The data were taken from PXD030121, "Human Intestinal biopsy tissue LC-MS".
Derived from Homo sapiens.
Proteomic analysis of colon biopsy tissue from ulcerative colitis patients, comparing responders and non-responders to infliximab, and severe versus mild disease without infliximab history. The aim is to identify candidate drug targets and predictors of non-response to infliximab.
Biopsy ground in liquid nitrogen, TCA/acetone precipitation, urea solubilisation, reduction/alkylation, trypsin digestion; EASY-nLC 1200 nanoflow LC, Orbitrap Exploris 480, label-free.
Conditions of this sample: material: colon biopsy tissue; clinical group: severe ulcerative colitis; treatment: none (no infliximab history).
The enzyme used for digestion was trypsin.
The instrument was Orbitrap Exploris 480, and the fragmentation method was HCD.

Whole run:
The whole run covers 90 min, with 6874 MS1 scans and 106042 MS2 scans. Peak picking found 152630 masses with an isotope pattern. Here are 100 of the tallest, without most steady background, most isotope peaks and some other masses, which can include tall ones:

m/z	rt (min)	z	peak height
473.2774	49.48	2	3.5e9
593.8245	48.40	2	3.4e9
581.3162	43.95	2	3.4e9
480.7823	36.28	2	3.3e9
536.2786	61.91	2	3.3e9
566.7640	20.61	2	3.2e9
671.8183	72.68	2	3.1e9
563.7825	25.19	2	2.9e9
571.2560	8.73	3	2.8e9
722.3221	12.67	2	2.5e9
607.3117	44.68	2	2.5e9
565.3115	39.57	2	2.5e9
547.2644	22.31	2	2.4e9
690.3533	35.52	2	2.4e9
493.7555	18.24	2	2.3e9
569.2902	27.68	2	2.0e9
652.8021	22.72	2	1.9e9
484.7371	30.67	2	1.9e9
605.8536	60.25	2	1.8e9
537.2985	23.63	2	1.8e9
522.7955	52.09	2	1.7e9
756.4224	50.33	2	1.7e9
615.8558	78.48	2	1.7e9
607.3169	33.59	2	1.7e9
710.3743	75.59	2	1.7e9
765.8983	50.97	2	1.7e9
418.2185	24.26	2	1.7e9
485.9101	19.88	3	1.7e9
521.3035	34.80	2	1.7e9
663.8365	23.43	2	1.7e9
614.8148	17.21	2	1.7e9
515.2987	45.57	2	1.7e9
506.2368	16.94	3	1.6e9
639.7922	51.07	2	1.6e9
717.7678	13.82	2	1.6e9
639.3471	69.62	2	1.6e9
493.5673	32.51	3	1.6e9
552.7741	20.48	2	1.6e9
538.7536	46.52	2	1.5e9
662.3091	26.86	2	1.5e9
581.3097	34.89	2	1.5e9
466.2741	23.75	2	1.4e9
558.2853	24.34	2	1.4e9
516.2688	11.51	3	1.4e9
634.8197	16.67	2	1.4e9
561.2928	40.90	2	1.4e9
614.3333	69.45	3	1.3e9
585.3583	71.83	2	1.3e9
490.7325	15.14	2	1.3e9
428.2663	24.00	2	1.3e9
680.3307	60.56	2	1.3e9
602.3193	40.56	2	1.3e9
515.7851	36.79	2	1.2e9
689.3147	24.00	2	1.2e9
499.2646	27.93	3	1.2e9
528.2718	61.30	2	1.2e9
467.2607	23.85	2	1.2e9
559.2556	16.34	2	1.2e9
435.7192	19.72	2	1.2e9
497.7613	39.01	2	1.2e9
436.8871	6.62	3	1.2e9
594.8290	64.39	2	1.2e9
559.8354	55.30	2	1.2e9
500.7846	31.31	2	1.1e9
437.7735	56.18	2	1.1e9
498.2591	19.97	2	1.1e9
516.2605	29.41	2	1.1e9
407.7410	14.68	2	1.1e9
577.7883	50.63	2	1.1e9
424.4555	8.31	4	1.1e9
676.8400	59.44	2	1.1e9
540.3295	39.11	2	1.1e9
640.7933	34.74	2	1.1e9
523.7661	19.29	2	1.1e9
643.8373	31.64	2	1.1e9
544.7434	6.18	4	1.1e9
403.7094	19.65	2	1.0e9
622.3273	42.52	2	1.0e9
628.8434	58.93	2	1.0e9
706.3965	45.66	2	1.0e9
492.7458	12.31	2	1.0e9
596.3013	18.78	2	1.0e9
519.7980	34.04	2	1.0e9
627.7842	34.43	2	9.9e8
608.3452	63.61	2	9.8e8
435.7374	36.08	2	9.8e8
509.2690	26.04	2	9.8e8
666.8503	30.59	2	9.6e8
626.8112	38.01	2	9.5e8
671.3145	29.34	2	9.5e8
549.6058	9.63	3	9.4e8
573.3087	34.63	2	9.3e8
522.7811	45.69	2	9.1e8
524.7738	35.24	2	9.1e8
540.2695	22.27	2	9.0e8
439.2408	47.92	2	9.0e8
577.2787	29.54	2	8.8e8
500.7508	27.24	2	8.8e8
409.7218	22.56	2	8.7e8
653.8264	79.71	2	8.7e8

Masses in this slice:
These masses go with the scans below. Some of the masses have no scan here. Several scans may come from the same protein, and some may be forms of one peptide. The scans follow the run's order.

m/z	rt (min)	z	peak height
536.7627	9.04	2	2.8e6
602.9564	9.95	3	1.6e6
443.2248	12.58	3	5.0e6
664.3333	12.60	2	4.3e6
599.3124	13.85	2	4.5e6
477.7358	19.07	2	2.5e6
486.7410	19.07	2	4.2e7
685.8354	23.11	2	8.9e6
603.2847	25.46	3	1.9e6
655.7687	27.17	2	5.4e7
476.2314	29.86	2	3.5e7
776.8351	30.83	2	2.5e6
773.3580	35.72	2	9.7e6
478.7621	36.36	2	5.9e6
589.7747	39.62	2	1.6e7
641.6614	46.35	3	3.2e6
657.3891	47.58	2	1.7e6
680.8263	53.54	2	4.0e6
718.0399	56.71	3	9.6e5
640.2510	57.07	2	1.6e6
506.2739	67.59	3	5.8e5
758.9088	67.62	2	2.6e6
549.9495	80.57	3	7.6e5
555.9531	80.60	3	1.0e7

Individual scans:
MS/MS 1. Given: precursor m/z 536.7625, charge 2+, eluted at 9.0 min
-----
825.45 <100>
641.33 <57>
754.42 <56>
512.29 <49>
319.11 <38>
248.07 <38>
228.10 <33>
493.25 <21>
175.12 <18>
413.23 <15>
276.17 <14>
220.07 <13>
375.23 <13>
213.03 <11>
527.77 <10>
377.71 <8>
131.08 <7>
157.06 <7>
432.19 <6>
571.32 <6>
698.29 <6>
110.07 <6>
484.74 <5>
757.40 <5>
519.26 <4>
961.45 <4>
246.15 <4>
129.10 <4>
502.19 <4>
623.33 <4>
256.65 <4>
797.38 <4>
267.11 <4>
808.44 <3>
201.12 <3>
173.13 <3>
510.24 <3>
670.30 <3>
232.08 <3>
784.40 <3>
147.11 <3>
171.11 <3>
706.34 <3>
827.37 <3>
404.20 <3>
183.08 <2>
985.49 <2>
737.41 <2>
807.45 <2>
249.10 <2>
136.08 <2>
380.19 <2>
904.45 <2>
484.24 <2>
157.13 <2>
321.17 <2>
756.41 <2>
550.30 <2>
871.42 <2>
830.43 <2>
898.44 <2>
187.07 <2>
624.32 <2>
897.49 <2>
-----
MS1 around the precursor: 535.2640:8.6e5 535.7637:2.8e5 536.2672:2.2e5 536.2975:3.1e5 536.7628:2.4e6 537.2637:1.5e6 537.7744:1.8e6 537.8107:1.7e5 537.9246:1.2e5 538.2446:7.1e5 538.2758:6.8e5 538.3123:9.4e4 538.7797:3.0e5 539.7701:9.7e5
Peptide: SC(cam)ALEHVTR
Assignment confidence: firm, 99%
Alternatives: none
Source protein: Pleckstrin homology domain-containing family O member 2 (PLEKHO2, Q8TD55)
Ion assignments: imm(H) = 110.07, internal VT-CO = 173.13, y1 = 175.12, internal VT = 201.12, a2 = 220.07, internal C(cam)A = 232.08, b2 = 248.07, internal EH-H2O = 249.10, y4 2+ = 256.65, internal EH = 267.11, y2 = 276.17, b3 = 319.11, y5 2+ = 321.17, y3 = 375.23, y6 2+ = 377.71, internal LEH = 380.19, y7 2+ = 413.23, b4 = 432.19, y8-H2O 2+ = 484.24, y8-NH3 2+ = 484.74, y8 2+ = 493.25, y4 = 512.29, y5-H2O = 623.33, y5 = 641.33, b6 = 698.29, y6 = 754.42, y7-H2O = 807.45, y7 = 825.45, y8 = 985.49

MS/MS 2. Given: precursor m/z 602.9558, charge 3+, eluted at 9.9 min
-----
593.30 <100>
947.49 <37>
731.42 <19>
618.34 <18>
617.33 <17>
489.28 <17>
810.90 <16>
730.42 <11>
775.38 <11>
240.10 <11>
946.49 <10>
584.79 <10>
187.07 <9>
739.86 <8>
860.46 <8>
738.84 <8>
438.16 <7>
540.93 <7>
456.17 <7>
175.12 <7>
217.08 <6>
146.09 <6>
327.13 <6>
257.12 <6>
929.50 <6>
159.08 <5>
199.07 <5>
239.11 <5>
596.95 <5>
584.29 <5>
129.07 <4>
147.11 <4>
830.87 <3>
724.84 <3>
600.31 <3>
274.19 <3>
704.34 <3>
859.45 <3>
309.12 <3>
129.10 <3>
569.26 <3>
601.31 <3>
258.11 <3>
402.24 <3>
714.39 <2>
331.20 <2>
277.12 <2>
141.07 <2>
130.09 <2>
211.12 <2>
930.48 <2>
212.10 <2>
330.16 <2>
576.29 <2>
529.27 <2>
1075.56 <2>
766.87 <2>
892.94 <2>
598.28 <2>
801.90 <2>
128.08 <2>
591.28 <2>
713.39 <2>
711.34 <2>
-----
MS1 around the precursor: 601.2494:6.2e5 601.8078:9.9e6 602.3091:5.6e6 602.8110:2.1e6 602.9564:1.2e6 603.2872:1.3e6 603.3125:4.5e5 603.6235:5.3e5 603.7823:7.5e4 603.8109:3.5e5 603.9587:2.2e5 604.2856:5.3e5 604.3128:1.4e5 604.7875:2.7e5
Peptide: GEAAAERPGEAAVASSPSK + a sodium ion in place of a proton (+21.982 Da) (site open)
Assignment confidence: tentative, 40%
Alternatives: none
Source protein: Myristoylated alanine-rich C-kinase substrate (MARCKS, P29966), if the peptide is right
Ion assignments: y1-H2O = 129.10, y1-NH3 = 130.09, y1 = 147.11, a2 = 159.08, b2 = 187.07, b3-H2O = 240.10, b3 = 258.11, y3 = 331.20, y17 3+ = 540.93, precursor-H2O 3+ = 596.95, y14 2+ = 704.34, b16 2+ = 738.84, y15 2+ = 739.86, y16-NH3 2+ = 766.87, y16 2+ = 775.38, y17-H2O 2+ = 801.90, y17 2+ = 810.90, b18 2+ = 830.87, y10 = 946.49

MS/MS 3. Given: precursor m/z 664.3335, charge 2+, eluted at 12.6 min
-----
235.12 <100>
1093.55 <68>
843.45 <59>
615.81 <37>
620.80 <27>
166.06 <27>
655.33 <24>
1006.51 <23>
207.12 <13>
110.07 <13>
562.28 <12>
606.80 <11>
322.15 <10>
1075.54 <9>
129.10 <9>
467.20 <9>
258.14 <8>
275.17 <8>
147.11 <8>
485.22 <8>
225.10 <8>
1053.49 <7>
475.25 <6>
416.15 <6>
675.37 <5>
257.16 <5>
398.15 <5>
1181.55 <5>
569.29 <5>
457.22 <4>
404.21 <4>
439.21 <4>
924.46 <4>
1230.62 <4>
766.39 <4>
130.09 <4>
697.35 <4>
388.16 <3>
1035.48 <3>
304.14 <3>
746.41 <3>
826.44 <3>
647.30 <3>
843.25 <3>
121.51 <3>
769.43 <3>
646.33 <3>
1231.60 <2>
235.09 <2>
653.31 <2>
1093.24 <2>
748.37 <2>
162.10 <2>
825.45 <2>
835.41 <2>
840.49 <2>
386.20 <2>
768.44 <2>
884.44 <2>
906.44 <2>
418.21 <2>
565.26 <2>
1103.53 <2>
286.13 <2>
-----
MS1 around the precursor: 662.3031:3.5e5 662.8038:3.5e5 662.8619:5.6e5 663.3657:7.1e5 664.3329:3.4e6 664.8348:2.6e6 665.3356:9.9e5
Peptide: PHSYPALSAEQK
Assignment confidence: firm, 99%
Alternatives: none
Source protein: Fructose-bisphosphate aldolase C (ALDOC, P09972)
Ion assignments: imm(H) = 110.07, y1-H2O = 129.10, y1-NH3 = 130.09, y1 = 147.11, a2 = 207.12, internal HS = 225.10, b2 = 235.12, y2-H2O = 257.16, y2-NH3 = 258.14, y2 = 275.17, b3-H2O = 304.14, b3 = 322.15, y3-H2O = 386.20, y3 = 404.21, b8-H2O 2+ = 418.21, b4-H2O = 467.20, y4 = 475.25, b4 = 485.22, y5 = 562.28, internal PALSAE = 569.29, y11-H2O 2+ = 606.80, y11 2+ = 615.81, b6 = 653.31, precursor-H2O 2+ = 655.33, y6 = 675.37, y7 = 746.41, b7-H2O = 748.37, b7 = 766.39, y8-H2O = 825.45, y8-NH3 = 826.44, b8-H2O = 835.41, y8 = 843.45, b9-H2O = 906.44, b9 = 924.46, y9 = 1006.51, b10-H2O = 1035.48, b10 = 1053.49, y10-H2O = 1075.54, y10 = 1093.55, b11 = 1181.55, y11 = 1230.62

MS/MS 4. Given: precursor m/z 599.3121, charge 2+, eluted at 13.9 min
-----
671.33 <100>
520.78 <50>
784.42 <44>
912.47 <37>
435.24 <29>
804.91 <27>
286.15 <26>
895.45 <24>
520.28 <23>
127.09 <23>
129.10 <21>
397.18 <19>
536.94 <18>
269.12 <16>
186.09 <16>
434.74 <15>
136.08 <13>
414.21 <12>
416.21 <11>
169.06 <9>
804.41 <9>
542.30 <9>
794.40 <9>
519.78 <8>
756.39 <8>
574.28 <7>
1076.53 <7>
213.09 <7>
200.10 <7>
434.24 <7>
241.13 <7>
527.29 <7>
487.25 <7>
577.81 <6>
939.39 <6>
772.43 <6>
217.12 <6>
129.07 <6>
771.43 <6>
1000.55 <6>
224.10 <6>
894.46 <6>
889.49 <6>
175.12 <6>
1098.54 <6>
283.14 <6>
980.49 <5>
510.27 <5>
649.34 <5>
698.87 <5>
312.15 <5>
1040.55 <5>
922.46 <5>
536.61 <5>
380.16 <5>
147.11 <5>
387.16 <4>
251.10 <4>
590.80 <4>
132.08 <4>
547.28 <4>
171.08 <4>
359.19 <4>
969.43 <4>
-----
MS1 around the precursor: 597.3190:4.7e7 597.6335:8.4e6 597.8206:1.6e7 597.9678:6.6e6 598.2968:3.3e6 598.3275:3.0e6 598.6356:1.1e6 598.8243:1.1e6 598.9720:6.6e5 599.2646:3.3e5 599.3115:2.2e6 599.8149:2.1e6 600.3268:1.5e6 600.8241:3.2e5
Peptide: NK(carb)QLPSAGPDK
Assignment confidence: good, 90%
Alternatives: none
Source protein: Alpha-endosulfine (ENSA, O43768)
Ion assignments: internal AG = 129.07, y1-H2O = 129.10, y1 = 147.11, internal PD = 213.09, b2-NH3 = 269.12, b2 = 286.15, y3 = 359.19, b3-NH3 = 397.18, b3 = 414.21, y4 = 416.21, y5 = 487.25, b4-NH3 = 510.27, b4 = 527.29, y6 = 574.28, precursor-NH3 2+ = 590.80, y7 = 671.33, y8 = 784.42, y9-H2O = 894.46, y9-NH3 = 895.45, y9 = 912.47

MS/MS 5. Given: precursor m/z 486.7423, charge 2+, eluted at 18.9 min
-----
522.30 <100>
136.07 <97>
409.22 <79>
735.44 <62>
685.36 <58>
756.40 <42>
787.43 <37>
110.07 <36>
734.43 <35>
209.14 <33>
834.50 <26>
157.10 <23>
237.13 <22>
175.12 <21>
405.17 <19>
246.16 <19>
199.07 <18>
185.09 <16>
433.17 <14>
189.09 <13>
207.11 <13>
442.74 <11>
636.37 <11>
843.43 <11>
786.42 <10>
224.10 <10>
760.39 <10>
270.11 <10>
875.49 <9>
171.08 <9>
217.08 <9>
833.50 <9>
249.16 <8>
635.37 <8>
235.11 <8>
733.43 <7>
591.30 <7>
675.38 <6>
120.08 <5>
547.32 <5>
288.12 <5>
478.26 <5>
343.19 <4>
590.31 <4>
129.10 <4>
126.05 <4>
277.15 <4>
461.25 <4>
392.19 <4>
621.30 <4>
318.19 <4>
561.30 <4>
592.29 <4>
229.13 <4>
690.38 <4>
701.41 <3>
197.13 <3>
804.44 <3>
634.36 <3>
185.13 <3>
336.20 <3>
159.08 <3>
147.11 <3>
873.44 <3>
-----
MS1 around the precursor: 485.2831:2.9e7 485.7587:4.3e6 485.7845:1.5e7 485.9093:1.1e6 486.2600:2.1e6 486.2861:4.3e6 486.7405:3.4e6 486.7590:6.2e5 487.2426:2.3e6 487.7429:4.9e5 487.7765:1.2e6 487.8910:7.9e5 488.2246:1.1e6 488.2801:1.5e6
Peptide: ESAYLYAR
Assignment confidence: firm, 99%
Alternatives: none
Source protein: Mimecan (OGN, P20774)
Ion assignments: imm(Y) = 136.07, internal SA = 159.08, y1 = 175.12, a2 = 189.09, b2-H2O = 199.07, internal AY-CO = 207.11, b2 = 217.08, y2-NH3 = 229.13, internal AY = 235.11, y2 = 246.16, internal YL-CO = 249.16, b3-H2O = 270.11, internal YL = 277.15, b3 = 288.12, y5 2+ = 343.19, y3-NH3 = 392.19, y3 = 409.22, b4-H2O = 433.17, y4 = 522.30, y5 = 685.36, y6 = 756.40, y7 = 843.43

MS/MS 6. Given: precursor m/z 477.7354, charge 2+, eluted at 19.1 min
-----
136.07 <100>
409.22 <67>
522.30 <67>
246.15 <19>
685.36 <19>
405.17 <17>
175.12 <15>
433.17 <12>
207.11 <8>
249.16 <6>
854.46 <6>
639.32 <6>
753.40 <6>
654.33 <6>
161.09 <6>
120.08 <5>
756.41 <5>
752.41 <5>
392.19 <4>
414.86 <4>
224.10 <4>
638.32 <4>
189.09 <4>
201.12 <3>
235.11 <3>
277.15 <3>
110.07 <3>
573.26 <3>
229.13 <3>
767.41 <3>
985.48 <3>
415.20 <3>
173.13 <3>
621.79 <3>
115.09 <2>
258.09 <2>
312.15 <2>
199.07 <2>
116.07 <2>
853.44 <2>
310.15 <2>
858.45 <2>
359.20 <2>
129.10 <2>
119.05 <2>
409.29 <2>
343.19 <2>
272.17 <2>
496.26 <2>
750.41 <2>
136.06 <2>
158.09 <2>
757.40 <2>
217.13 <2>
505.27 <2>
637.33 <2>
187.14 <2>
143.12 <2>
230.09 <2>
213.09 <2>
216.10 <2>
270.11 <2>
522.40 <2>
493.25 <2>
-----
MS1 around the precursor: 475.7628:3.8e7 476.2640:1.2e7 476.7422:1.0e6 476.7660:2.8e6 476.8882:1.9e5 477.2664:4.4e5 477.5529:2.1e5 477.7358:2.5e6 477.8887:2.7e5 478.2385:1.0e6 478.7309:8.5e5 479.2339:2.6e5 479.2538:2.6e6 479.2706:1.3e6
Compared with scan 5, the neutral mass is about 18.01 Da lighter. The peaks in common include scan 5's y1, y2, y3, y4, y5, y5 2+ and y6. Moved by the same mass: that scan's b2 to 199.07, b3 to 270.11.
Peptide: (pyro)-ESAYLYAR
Assignment confidence: fair, 75%
Alternatives: none
Source protein: Mimecan (OGN, P20774), if the peptide is right
Ion assignments: imm(Y) = 136.07, y1-NH3 = 158.09, y1 = 175.12, b2 = 199.07, internal AY-CO = 207.11, y2-NH3 = 229.13, internal AY = 235.11, y2 = 246.15, internal YL-CO = 249.16, b3 = 270.11, internal YL = 277.15, y5 2+ = 343.19, y3-NH3 = 392.19, a4 = 405.17, y3 = 409.22, b4 = 433.17, y4-NH3 = 505.27, y4 = 522.30, y5 = 685.36, y6 = 756.41

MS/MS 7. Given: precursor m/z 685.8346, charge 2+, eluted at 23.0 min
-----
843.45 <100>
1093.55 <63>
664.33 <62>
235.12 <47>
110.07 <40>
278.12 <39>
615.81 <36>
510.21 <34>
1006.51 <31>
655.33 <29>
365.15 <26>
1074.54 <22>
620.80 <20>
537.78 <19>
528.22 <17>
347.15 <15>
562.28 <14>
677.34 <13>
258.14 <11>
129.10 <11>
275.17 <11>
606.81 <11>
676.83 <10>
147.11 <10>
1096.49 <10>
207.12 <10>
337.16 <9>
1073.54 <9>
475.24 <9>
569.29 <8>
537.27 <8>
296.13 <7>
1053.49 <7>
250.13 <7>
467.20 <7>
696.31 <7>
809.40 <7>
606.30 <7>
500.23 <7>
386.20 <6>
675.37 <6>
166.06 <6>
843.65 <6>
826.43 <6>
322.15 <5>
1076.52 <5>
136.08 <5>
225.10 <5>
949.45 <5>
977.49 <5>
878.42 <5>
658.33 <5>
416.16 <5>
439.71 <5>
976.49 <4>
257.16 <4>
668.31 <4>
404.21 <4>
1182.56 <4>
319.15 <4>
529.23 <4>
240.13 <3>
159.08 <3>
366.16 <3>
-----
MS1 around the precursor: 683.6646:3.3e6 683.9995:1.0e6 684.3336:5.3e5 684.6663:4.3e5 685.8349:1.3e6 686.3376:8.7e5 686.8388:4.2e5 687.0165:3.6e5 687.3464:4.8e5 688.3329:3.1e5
Relative to scan 3, this peptide measures about 43.00 Da heavier. Recurring here: scan 3's y3, y4, y5, y6, y8, y9, y10 and y11 2+. Moved by the same mass: scan 3's b2 to 278.12, b3 to 365.15, b4 to 528.22, b6 to 696.31, b7 to 809.40.
Peptide: (carb)-PHSYPALSAEQK
Assignment confidence: fair, 80%
Alternatives: none
Source protein: Fructose-bisphosphate aldolase C (ALDOC, P09972), if the peptide is right
Ion assignments: imm(H) = 110.07, y1-H2O = 129.10, imm(Y) = 136.08, y1 = 147.11, internal SA = 159.08, internal HS = 225.10, a2 = 250.13, y2-H2O = 257.16, y2-NH3 = 258.14, y2 = 275.17, b2 = 278.12, a3 = 337.16, b3-H2O = 347.15, b3 = 365.15, y3-H2O = 386.20, y3 = 404.21, b8-H2O 2+ = 439.71, y4 = 475.24, a4 = 500.23, b4-H2O = 510.21, b4 = 528.22, y5 = 562.28, internal PALSAE = 569.29, y11-H2O 2+ = 606.81, y11 2+ = 615.81, y6-NH3 = 658.33, a6 = 668.31, y6 = 675.37, precursor-H2O 2+ = 676.83, precursor-NH3 2+ = 677.34, b6 = 696.31, b7 = 809.40, y8-NH3 = 826.43, y8 = 843.45, b8-H2O = 878.42, b9-H2O = 949.45, y9 = 1006.51, y10-NH3 = 1076.52, y10 = 1093.55, b10 = 1096.49

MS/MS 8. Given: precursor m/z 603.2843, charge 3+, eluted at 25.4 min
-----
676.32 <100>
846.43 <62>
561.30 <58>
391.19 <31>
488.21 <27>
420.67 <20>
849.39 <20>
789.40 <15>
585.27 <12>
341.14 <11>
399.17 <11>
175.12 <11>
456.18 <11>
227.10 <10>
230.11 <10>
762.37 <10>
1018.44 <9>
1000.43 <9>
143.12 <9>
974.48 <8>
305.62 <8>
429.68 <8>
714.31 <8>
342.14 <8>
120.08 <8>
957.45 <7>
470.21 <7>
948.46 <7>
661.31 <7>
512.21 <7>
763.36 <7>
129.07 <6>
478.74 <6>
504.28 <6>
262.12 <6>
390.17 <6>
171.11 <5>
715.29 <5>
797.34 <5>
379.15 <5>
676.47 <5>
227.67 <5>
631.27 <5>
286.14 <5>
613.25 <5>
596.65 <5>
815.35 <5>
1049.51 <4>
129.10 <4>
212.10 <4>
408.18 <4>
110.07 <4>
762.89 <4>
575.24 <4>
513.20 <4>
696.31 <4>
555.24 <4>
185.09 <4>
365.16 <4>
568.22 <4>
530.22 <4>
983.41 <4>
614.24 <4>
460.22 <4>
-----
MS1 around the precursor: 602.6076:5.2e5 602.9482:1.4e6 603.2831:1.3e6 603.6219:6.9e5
Peptide: AGTDGETTTQGLDGLSER
Assignment confidence: good, 90%
Alternatives: none
Source protein: Fructose-bisphosphate aldolase C (ALDOC, P09972)
Ion assignments: b2 = 129.07, internal GL-CO = 143.12, internal GL = 171.11, y1 = 175.12, b3-H2O = 212.10, b3 = 230.11, internal GLD = 286.14, y3 = 391.19, y9-H2O 2+ = 478.74, y4 = 504.28, b6-H2O = 513.20, y5 = 561.30, b7-H2O = 614.24, y6 = 676.32, b8-H2O = 715.29, y7 = 789.40, y8 = 846.43, y9-NH3 = 957.45, y9 = 974.48

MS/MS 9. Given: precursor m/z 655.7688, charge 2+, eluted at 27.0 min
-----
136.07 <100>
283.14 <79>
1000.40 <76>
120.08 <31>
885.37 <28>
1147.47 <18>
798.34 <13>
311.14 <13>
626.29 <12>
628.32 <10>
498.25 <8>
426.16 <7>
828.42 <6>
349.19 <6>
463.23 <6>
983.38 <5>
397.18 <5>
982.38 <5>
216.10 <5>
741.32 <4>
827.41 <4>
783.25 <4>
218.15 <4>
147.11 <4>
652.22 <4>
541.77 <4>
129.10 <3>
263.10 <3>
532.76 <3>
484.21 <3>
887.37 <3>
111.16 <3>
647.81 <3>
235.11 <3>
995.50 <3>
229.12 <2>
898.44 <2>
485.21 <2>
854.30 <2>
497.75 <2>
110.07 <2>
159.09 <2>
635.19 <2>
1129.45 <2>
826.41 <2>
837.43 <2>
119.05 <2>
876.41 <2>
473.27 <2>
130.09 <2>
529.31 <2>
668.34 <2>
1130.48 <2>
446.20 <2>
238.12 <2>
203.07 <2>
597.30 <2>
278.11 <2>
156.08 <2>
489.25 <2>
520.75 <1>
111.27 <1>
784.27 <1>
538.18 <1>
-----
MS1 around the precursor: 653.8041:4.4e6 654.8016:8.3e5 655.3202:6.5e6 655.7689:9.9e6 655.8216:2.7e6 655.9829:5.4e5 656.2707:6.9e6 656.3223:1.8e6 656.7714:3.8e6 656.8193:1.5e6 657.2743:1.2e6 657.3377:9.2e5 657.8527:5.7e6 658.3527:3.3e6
Peptide: YFDSGDYNMAK
Assignment confidence: firm, 99%
Alternatives: none
Source protein: Alpha-endosulfine (ENSA, O43768) (or a close relative)
Ion assignments: imm(F) = 120.08, y1-H2O = 129.10, y1-NH3 = 130.09, imm(Y) = 136.07, y1 = 147.11, internal DS = 203.07, y2 = 218.15, internal FD-CO = 235.11, internal FD = 263.10, internal YN = 278.11, a2 = 283.14, b2 = 311.14, y3 = 349.19, b3 = 426.16, y4-NH3 = 446.20, y4 = 463.23, y5 = 626.29, y6 = 741.32, y7 = 798.34, y8 = 885.37, y9-H2O = 982.38, y9-H2O 13C = 983.38, y9 = 1000.40, y10-H2O = 1129.45, y10 = 1147.47

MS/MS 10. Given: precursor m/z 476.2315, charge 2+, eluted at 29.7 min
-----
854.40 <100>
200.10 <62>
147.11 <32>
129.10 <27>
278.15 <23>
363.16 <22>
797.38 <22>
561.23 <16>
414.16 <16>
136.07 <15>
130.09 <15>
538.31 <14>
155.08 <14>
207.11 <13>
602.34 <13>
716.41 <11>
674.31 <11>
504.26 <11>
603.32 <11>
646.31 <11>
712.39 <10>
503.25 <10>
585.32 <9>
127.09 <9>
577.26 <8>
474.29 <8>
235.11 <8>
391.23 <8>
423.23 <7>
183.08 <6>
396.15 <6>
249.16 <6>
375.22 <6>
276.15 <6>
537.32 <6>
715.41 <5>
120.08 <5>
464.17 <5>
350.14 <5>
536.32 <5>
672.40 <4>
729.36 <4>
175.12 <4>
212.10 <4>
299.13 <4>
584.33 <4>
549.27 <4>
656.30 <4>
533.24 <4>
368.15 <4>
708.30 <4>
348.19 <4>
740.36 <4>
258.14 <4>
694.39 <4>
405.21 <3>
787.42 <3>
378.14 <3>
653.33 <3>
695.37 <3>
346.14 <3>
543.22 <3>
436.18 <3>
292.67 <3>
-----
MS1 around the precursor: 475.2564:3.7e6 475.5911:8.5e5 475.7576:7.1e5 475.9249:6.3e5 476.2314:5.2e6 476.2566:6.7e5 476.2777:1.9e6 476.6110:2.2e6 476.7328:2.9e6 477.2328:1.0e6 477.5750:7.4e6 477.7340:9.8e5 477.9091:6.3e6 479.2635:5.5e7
Peptide: PGGSDFLMK
Assignment confidence: firm, 99%
Alternatives: none
Source protein: Alpha-endosulfine (ENSA, O43768)
Ion assignments: imm(F) = 120.08, a2 = 127.09, y1-H2O = 129.10, y1-NH3 = 130.09, y1 = 147.11, b2 = 155.08, b3 = 212.10, y2 = 278.15, b4 = 299.13, y3 = 391.23, b5-H2O = 396.15, b5 = 414.16, a6 = 533.24, y4 = 538.31, b6-H2O = 543.22, b6 = 561.23, a7 = 646.31, y5 = 653.33, b7-H2O = 656.30, b7 = 674.31, y6 = 740.36, y7 = 797.38, y8 = 854.40

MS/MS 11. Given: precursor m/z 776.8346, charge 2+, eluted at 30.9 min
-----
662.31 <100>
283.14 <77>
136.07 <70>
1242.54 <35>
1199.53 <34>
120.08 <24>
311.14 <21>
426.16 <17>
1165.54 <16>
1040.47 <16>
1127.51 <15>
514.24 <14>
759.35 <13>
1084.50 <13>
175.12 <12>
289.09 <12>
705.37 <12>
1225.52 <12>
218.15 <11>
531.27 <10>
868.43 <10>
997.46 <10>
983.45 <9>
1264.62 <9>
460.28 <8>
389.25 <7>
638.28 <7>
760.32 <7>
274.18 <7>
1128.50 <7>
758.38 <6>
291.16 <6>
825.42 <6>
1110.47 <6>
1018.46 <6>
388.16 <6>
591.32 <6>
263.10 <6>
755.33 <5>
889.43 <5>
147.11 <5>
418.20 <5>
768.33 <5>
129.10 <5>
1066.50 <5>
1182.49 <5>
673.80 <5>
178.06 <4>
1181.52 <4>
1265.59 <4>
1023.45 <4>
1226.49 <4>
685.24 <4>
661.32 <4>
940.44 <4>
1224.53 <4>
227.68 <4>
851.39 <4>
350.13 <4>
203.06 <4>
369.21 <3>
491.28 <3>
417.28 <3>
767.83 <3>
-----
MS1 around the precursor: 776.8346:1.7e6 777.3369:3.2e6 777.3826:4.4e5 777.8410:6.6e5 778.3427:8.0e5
Relative to scan 9, this peptide measures about 242.13 Da heavier. The peaks in common include scan 9's b2, b3, y1 and y2. Shifted by that mass: that scan's y3 to 591.32 (y5 here), y4 to 705.37 (y6 here), y5 to 868.43 (y7 here), y6 to 983.45 (y8 here), y7 to 1040.47 (y9 here).
Peptide: YFDSGDYNMAK(carb)AK
Assignment confidence: good, 90%
Alternatives: none
Source protein: Alpha-endosulfine (ENSA, O43768) (or a close relative)
Ion assignments: imm(F) = 120.08, y1-H2O = 129.10, imm(Y) = 136.07, y1 = 147.11, internal DS = 203.06, y2 = 218.15, internal FD = 263.10, a2 = 283.14, b2 = 311.14, y3 = 389.25, b3 = 426.16, y4 = 460.28, y5 = 591.32, b6 = 685.24, y6 = 705.37, precursor-H2O 2+ = 767.83, precursor-NH3 2+ = 768.33, y7-NH3 = 851.39, y7 = 868.43, y8 = 983.45, y9-NH3 = 1023.45, y9 = 1040.47, y10-NH3 = 1110.47, y10 = 1127.51, y11-H2O = 1224.53, y11-NH3 = 1225.52, y11 = 1242.54

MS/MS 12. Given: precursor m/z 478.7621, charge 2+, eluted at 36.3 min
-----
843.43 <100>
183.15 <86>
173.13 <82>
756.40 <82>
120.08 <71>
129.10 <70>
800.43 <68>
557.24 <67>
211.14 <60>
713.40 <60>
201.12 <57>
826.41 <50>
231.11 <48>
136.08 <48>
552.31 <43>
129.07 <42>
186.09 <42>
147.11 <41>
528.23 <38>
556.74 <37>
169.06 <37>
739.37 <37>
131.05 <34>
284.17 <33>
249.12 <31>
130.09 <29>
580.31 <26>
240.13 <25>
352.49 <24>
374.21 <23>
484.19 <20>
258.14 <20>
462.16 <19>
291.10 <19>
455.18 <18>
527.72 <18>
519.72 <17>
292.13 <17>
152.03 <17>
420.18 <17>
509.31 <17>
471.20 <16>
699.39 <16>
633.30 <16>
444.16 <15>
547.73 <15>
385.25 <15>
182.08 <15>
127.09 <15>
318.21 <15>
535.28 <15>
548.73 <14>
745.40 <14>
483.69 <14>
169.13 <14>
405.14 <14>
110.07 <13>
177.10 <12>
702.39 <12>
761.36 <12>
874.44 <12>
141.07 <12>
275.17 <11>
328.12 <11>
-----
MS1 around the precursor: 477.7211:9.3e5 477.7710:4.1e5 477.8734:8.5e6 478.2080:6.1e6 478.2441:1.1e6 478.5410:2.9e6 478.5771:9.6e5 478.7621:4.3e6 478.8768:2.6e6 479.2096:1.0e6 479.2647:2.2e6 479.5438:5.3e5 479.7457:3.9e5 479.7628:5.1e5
Peptide: LSGFSFK(carb)K
Assignment confidence: good, 90%
Alternatives: none
Source protein: Myristoylated alanine-rich C-kinase substrate (MARCKS, P29966)
Ion assignments: imm(F) = 120.08, y1-H2O = 129.10, y1-NH3 = 130.09, y1 = 147.11, a2 = 173.13, b2 = 201.12, b3-H2O = 240.13, b3 = 258.14, internal SGF = 292.13, y2 = 318.21, y4-NH3 = 535.28, y4 = 552.31, y6-NH3 = 739.37, y6 = 756.40, y7-NH3 = 826.41, y7 = 843.43

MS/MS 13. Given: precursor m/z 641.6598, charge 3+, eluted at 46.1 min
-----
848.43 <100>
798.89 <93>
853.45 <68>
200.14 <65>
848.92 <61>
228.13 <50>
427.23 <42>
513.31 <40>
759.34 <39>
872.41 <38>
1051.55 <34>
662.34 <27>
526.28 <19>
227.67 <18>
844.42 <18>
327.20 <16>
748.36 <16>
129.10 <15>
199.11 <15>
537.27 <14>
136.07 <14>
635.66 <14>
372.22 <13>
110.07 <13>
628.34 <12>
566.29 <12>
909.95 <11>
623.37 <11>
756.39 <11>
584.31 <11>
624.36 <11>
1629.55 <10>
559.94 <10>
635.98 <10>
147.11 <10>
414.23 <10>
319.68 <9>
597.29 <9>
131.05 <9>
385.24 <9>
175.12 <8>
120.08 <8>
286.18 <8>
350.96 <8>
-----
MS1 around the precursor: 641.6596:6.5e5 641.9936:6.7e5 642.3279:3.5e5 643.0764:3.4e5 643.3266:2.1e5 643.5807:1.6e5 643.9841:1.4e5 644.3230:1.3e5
Peptide: NLVTGDHIPTPQDLPQR and a sodium ion in place of a proton (+21.982 Da), position not fixed by the fragments
Assignment confidence: good, 90%
Alternatives: none
Source protein: Alpha-endosulfine (ENSA, O43768)
Ion assignments: imm(H) = 110.07, y1 = 175.12, internal PT = 199.11, a2 = 200.14, b2 = 228.13, b3 = 327.20, y7 2+ = 427.23, y4 = 513.31, y9 2+ = 526.28, y5 = 628.34, precursor-H2O 3+ = 635.66, precursor-NH3 3+ = 635.98, y13 2+ = 748.36, y6 = 756.39, b7 = 759.34, y14 2+ = 798.89, y15 2+ = 848.43, y7 = 853.45, b8 = 872.41, y9 = 1051.55

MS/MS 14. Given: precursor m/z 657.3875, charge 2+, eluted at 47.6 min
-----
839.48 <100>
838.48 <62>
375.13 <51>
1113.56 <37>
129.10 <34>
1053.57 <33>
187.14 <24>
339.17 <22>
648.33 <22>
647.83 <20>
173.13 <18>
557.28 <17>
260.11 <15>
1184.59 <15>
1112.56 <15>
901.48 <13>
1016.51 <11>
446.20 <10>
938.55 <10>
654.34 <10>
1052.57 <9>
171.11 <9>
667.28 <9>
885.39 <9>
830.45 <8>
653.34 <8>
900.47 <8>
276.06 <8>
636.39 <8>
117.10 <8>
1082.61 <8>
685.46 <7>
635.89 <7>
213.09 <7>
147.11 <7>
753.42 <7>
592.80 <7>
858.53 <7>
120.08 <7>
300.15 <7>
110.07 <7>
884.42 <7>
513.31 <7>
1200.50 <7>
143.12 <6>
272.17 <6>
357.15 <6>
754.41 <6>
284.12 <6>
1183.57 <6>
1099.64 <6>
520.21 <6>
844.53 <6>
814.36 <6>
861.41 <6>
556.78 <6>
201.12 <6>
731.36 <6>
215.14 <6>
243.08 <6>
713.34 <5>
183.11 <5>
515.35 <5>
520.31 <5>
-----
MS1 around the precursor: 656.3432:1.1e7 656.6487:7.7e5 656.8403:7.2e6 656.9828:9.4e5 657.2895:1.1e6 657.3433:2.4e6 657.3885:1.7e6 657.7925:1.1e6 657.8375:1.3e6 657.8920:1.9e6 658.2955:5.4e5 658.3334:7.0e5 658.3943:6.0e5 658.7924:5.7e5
Peptide: TIQDK(carb)GIVVGIK
Assignment confidence: tentative, 40%
Alternatives: none
Source protein: Fructose-bisphosphate aldolase C (ALDOC, P09972), if the peptide is right
Ion assignments: y1-H2O = 129.10, y1 = 147.11, a2 = 187.14, b2 = 215.14, y5 = 515.35, y7 = 685.46, y10-NH3 = 1082.61, y10 = 1099.64

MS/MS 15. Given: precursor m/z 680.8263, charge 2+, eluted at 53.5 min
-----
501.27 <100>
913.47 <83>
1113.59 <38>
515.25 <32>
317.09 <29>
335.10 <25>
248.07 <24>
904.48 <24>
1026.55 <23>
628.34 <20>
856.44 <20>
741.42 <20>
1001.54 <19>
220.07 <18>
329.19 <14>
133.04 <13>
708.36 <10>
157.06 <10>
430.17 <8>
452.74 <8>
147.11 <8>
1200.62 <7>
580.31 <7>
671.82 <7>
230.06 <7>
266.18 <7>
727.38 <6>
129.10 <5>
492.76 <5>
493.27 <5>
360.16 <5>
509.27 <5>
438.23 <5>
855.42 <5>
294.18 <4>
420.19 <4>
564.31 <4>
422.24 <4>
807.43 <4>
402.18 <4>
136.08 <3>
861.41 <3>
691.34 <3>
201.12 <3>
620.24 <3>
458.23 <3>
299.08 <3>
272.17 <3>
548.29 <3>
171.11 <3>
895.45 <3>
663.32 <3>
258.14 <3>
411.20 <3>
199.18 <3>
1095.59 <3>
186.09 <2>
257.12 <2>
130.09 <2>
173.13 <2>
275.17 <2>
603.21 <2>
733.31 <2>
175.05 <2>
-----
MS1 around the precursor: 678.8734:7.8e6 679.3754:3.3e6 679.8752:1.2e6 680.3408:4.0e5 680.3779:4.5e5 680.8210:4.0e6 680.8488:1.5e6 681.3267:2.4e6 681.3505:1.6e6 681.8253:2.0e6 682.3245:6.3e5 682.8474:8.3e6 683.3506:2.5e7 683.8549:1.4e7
Peptide: C(cam)SSLGDLLGEGPR
Assignment confidence: firm, 99%
Alternatives: none
Source protein: Pleckstrin homology domain-containing family O member 2 (PLEKHO2, Q8TD55)
Ion assignments: a1 = 133.04, internal LG = 171.11, internal SL-CO = 173.13, internal SL = 201.12, a2 = 220.07, b2-H2O = 230.06, b2 = 248.07, internal SLG = 258.14, y2 = 272.17, b3-H2O = 317.09, y3 = 329.19, b3 = 335.10, b4-H2O = 430.17, y4 = 458.23, y5 = 515.25, y11-H2O 2+ = 548.29, b6 = 620.24, y6 = 628.34, precursor-H2O 2+ = 671.82, y7 = 741.42, y8 = 856.44, y9-H2O = 895.45, y9 = 913.47, y10 = 1026.55, y11 = 1113.59, y12 = 1200.62

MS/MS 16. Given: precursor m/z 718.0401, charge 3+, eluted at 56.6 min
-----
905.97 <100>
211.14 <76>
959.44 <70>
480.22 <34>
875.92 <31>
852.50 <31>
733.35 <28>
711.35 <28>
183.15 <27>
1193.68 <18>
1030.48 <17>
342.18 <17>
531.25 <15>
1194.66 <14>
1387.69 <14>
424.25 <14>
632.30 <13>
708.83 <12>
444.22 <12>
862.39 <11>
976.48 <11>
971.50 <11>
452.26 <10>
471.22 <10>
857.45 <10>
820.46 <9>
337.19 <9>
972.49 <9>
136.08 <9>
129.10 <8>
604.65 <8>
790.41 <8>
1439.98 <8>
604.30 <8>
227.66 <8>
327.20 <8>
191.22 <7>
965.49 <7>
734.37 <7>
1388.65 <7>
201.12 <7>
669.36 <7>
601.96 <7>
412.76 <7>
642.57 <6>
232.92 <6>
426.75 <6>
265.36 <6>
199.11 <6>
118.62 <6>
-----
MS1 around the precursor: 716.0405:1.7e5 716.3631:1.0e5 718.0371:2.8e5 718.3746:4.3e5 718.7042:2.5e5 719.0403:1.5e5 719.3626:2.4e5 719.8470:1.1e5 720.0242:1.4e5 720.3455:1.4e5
Peptide: PLMPPTKPFLAPETTSPGDR
Assignment confidence: firm, 99%
Alternatives: none
Source protein: Pleckstrin homology domain-containing family O member 2 (PLEKHO2, Q8TD55)
Ion assignments: a2 = 183.15, internal PT = 199.11, b2 = 211.14, internal PTK = 327.20, b3 = 342.18, internal PPTK = 424.25, y4 = 444.22, y9-H2O 2+ = 471.22, y9 2+ = 480.22, y5 = 531.25, y6 = 632.30, y7 = 733.35, y16 2+ = 857.45, y8 = 862.39, y17 2+ = 905.97, y9 = 959.44, y18 2+ = 971.50, y10 = 1030.48, b11 = 1193.68, y13 = 1387.69

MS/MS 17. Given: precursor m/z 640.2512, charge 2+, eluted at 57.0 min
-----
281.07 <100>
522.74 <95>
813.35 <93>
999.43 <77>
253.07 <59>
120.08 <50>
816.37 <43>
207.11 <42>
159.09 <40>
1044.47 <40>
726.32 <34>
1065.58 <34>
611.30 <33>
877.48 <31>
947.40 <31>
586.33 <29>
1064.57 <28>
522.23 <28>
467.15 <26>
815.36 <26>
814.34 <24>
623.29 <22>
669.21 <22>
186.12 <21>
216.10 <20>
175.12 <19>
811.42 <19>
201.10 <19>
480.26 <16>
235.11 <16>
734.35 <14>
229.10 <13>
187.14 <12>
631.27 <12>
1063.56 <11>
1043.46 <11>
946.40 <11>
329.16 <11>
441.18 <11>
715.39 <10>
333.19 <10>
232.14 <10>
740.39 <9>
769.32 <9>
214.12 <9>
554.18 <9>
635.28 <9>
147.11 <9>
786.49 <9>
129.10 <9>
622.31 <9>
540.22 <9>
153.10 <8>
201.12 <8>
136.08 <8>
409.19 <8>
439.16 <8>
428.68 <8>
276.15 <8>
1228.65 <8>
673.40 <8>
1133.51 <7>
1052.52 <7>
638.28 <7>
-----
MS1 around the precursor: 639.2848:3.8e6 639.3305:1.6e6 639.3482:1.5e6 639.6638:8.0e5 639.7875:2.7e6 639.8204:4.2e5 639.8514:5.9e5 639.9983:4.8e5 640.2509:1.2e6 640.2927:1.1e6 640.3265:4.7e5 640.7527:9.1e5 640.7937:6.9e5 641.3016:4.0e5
Peptide: C(pyrocam)HWSDMFTGR
Assignment confidence: fair, 75%
Alternatives: none
Source protein: Ran GTPase-activating protein 1 (RANGAP1, P46060), if the peptide is right
Ion assignments: imm(F) = 120.08, imm(W) = 159.09, y1 = 175.12, y2 = 232.14, a2 = 253.07, b2 = 281.07, y3 = 333.19, a3 = 439.16, b3 = 467.15, y4 = 480.26, b4 = 554.18, y5 = 611.30, b5 = 669.21, y6 = 726.32, y7 = 813.35, y8 = 999.43

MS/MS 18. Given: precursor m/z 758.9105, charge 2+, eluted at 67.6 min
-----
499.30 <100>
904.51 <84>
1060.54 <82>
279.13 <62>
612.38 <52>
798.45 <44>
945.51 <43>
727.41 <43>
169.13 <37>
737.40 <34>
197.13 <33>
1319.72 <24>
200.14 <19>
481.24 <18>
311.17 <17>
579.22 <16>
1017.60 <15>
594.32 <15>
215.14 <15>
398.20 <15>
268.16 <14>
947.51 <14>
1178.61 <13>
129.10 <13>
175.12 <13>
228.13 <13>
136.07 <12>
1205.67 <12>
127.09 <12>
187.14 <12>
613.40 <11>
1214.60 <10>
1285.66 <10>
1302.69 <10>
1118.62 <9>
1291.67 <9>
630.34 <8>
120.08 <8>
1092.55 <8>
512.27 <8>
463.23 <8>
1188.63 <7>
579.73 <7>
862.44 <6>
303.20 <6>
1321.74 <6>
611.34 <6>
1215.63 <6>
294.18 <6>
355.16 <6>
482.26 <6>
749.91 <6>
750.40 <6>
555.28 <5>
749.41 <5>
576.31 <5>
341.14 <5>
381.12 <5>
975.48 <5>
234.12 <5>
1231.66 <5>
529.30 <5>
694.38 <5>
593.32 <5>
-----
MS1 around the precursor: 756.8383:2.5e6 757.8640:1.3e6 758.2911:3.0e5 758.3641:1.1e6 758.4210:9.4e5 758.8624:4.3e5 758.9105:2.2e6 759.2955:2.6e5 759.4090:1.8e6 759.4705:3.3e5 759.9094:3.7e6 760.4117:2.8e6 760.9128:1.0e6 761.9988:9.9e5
Peptide: LTAK(carb)DFADIPNLR
Assignment confidence: good, 90%
Alternatives: none
Source protein: Mimecan (OGN, P20774)
Ion assignments: imm(F) = 120.08, y1 = 175.12, a2 = 187.14, b2-H2O = 197.13, internal NL-CO = 200.14, b2 = 215.14, internal NL = 228.13, b3-H2O = 268.16, y4 = 499.30, b5-NH3 = 555.28, y5 = 612.38, y6 = 727.41, precursor-H2O 2+ = 749.91, precursor-NH3 2+ = 750.40, y7 = 798.45, y8 = 945.51, y9 = 1060.54, y10-NH3 = 1214.60, y10 = 1231.66, y11-NH3 = 1285.66, y11 = 1302.69

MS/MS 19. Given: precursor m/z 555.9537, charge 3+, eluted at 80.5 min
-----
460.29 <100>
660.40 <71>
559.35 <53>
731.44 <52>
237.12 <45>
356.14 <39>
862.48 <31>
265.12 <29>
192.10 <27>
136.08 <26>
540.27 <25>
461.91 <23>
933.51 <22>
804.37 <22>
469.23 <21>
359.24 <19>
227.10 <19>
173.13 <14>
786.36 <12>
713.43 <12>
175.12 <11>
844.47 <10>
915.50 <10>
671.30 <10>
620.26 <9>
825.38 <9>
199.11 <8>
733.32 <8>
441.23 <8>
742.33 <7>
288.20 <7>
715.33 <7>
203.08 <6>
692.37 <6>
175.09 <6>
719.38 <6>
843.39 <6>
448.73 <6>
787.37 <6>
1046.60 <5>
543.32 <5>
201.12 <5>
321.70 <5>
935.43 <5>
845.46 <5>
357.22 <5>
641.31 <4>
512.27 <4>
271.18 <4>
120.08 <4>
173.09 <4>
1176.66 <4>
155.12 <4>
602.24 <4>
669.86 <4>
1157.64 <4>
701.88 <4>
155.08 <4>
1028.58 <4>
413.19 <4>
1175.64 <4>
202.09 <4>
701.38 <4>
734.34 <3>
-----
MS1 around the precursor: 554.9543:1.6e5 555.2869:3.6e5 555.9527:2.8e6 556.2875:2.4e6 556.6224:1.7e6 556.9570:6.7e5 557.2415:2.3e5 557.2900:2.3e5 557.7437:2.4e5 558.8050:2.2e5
Peptide: YTPEEIAMATVTALR
Assignment confidence: firm, 99%
Alternatives: none
Source protein: Fructose-bisphosphate aldolase C (ALDOC, P09972)
Ion assignments: imm(Y) = 136.08, internal AT-H2O = 155.08, internal AT = 173.09, internal TV-CO = 173.13, internal AM-CO = 175.09, y1 = 175.12, internal TP = 199.11, internal TV = 201.12, internal AM = 203.08, internal PE = 227.10, a2 = 237.12, b2 = 265.12, y2-NH3 = 271.18, y2 = 288.20, y6-H2O 2+ = 321.70, internal PEE = 356.14, y7-H2O 2+ = 357.22, y3 = 359.24, y4 = 460.29, internal PEEI = 469.23, internal PEEIA = 540.27, y5 = 559.35, b5-H2O = 602.24, b5 = 620.26, y6 = 660.40, internal PEEIAM = 671.30, y13-H2O 2+ = 692.37, y7-H2O = 713.43, b6-H2O = 715.33, y7 = 731.44, b7-H2O = 786.36, b7 = 804.37, y8-H2O = 844.47, y8 = 862.48, y9-H2O = 915.50, y9 = 933.51, y10 = 1046.60, y11 = 1175.64

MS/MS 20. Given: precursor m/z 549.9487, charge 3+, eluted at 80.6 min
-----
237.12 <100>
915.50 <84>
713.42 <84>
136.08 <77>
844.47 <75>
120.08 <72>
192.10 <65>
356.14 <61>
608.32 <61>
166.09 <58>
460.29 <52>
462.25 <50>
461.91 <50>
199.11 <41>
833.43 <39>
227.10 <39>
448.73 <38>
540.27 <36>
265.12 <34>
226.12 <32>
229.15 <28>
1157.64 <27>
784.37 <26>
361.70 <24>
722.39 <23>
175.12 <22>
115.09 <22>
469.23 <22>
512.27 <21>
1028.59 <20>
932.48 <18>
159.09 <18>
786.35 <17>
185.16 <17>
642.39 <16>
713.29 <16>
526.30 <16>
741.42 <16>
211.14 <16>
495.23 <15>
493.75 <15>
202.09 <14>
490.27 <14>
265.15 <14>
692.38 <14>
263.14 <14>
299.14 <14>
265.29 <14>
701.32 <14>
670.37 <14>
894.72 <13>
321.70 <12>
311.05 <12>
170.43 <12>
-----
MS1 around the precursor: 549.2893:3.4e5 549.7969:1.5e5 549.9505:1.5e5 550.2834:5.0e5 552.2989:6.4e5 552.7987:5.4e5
Compared with scan 19, the neutral mass is about 18.01 Da lighter. Recurring here: that scan's b2, y1 and y4. Shifted by that mass: scan 19's y6 to 642.39, y7 to 713.42, y8 to 844.47, y9 to 915.50, y10 to 1028.59.
Peptide: YTPEEIAMAT(-h2o)VTALR
Assignment confidence: good, 85%
Alternatives: none
Source protein: Fructose-bisphosphate aldolase C (ALDOC, P09972)
Ion assignments: imm(Y) = 136.08, y1 = 175.12, a2 = 237.12, b2 = 265.12, y6 2+ = 321.70, internal PEE = 356.14, y4 = 460.29, y13 3+ = 461.91, y13 3+ 13C = 462.25, internal PEEI = 469.23, y6 = 642.39, y7 = 713.42, b7-H2O = 786.35, y8 = 844.47, y9 = 915.50, y10 = 1028.59, y11 = 1157.64

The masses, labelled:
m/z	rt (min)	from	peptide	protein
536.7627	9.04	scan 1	SC(cam)ALEHVTR	PLEKHO2
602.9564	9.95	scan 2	GEAAAERPGEAAVASSPSK, carrying a sodium ion in place of a proton (+21.982 Da) at an undetermined site (only a guess)	MARCKS, if the peptide is right
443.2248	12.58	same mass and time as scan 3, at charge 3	PHSYPALSAEQK	ALDOC
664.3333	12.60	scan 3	PHSYPALSAEQK	ALDOC
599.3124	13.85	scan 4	NK(carb)QLPSAGPDK	ENSA
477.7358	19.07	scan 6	(pyro)-ESAYLYAR (uncertain)	OGN, if the peptide is right
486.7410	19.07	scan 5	ESAYLYAR	OGN
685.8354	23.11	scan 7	(carb)-PHSYPALSAEQK (uncertain)	ALDOC, if the peptide is right
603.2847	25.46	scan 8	AGTDGETTTQGLDGLSER	ALDOC
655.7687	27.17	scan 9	YFDSGDYNMAK	ENSA (or a close relative)
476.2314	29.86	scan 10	PGGSDFLMK	ENSA
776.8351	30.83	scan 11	YFDSGDYNMAK(carb)AK	ENSA (or a close relative)
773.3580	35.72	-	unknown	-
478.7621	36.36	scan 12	LSGFSFK(carb)K	MARCKS
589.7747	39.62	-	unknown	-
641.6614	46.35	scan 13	NLVTGDHIPTPQDLPQR + a sodium ion in place of a proton (+21.982 Da) (site open)	ENSA
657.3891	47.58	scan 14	TIQDK(carb)GIVVGIK (only a guess)	ALDOC, if the peptide is right
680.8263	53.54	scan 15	C(cam)SSLGDLLGEGPR	PLEKHO2
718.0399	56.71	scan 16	PLMPPTKPFLAPETTSPGDR	PLEKHO2
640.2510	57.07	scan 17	C(pyrocam)HWSDMFTGR (uncertain)	RANGAP1, if the peptide is right
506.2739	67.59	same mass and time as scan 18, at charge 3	LTAK(carb)DFADIPNLR	OGN
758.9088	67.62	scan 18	LTAK(carb)DFADIPNLR	OGN
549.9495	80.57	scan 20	YTPEEIAMAT(-h2o)VTALR	ALDOC
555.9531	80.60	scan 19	YTPEEIAMATVTALR	ALDOC

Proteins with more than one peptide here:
- Scans 1, 15 and 16: 3 peptides of Pleckstrin homology domain-containing family O member 2 (PLEKHO2, Q8TD55). These scans cover residues 134-142, 202-221 and 388-400 of its 490 residues.
- Scans 3, 8, 19 and 20: 3 peptides of Fructose-bisphosphate aldolase C (ALDOC, P09972). These scans cover residues 2-13, 117-134 and 244-258 of its 364 residues. Scans 7 and 14 may belong here too.
- Scans 4, 9, 10, 11 and 13: 5 peptides of Alpha-endosulfine (ENSA, O43768). These scans cover residues 48-56, 64-76 and 79-106 of its 121 residues. 2 of the peptides could also come from a close relative.
- Scans 5 and 18: 2 peptides of Mimecan (OGN, P20774). These scans cover residues 120-127 and 134-146 of its 298 residues. Scan 6 may belong here too.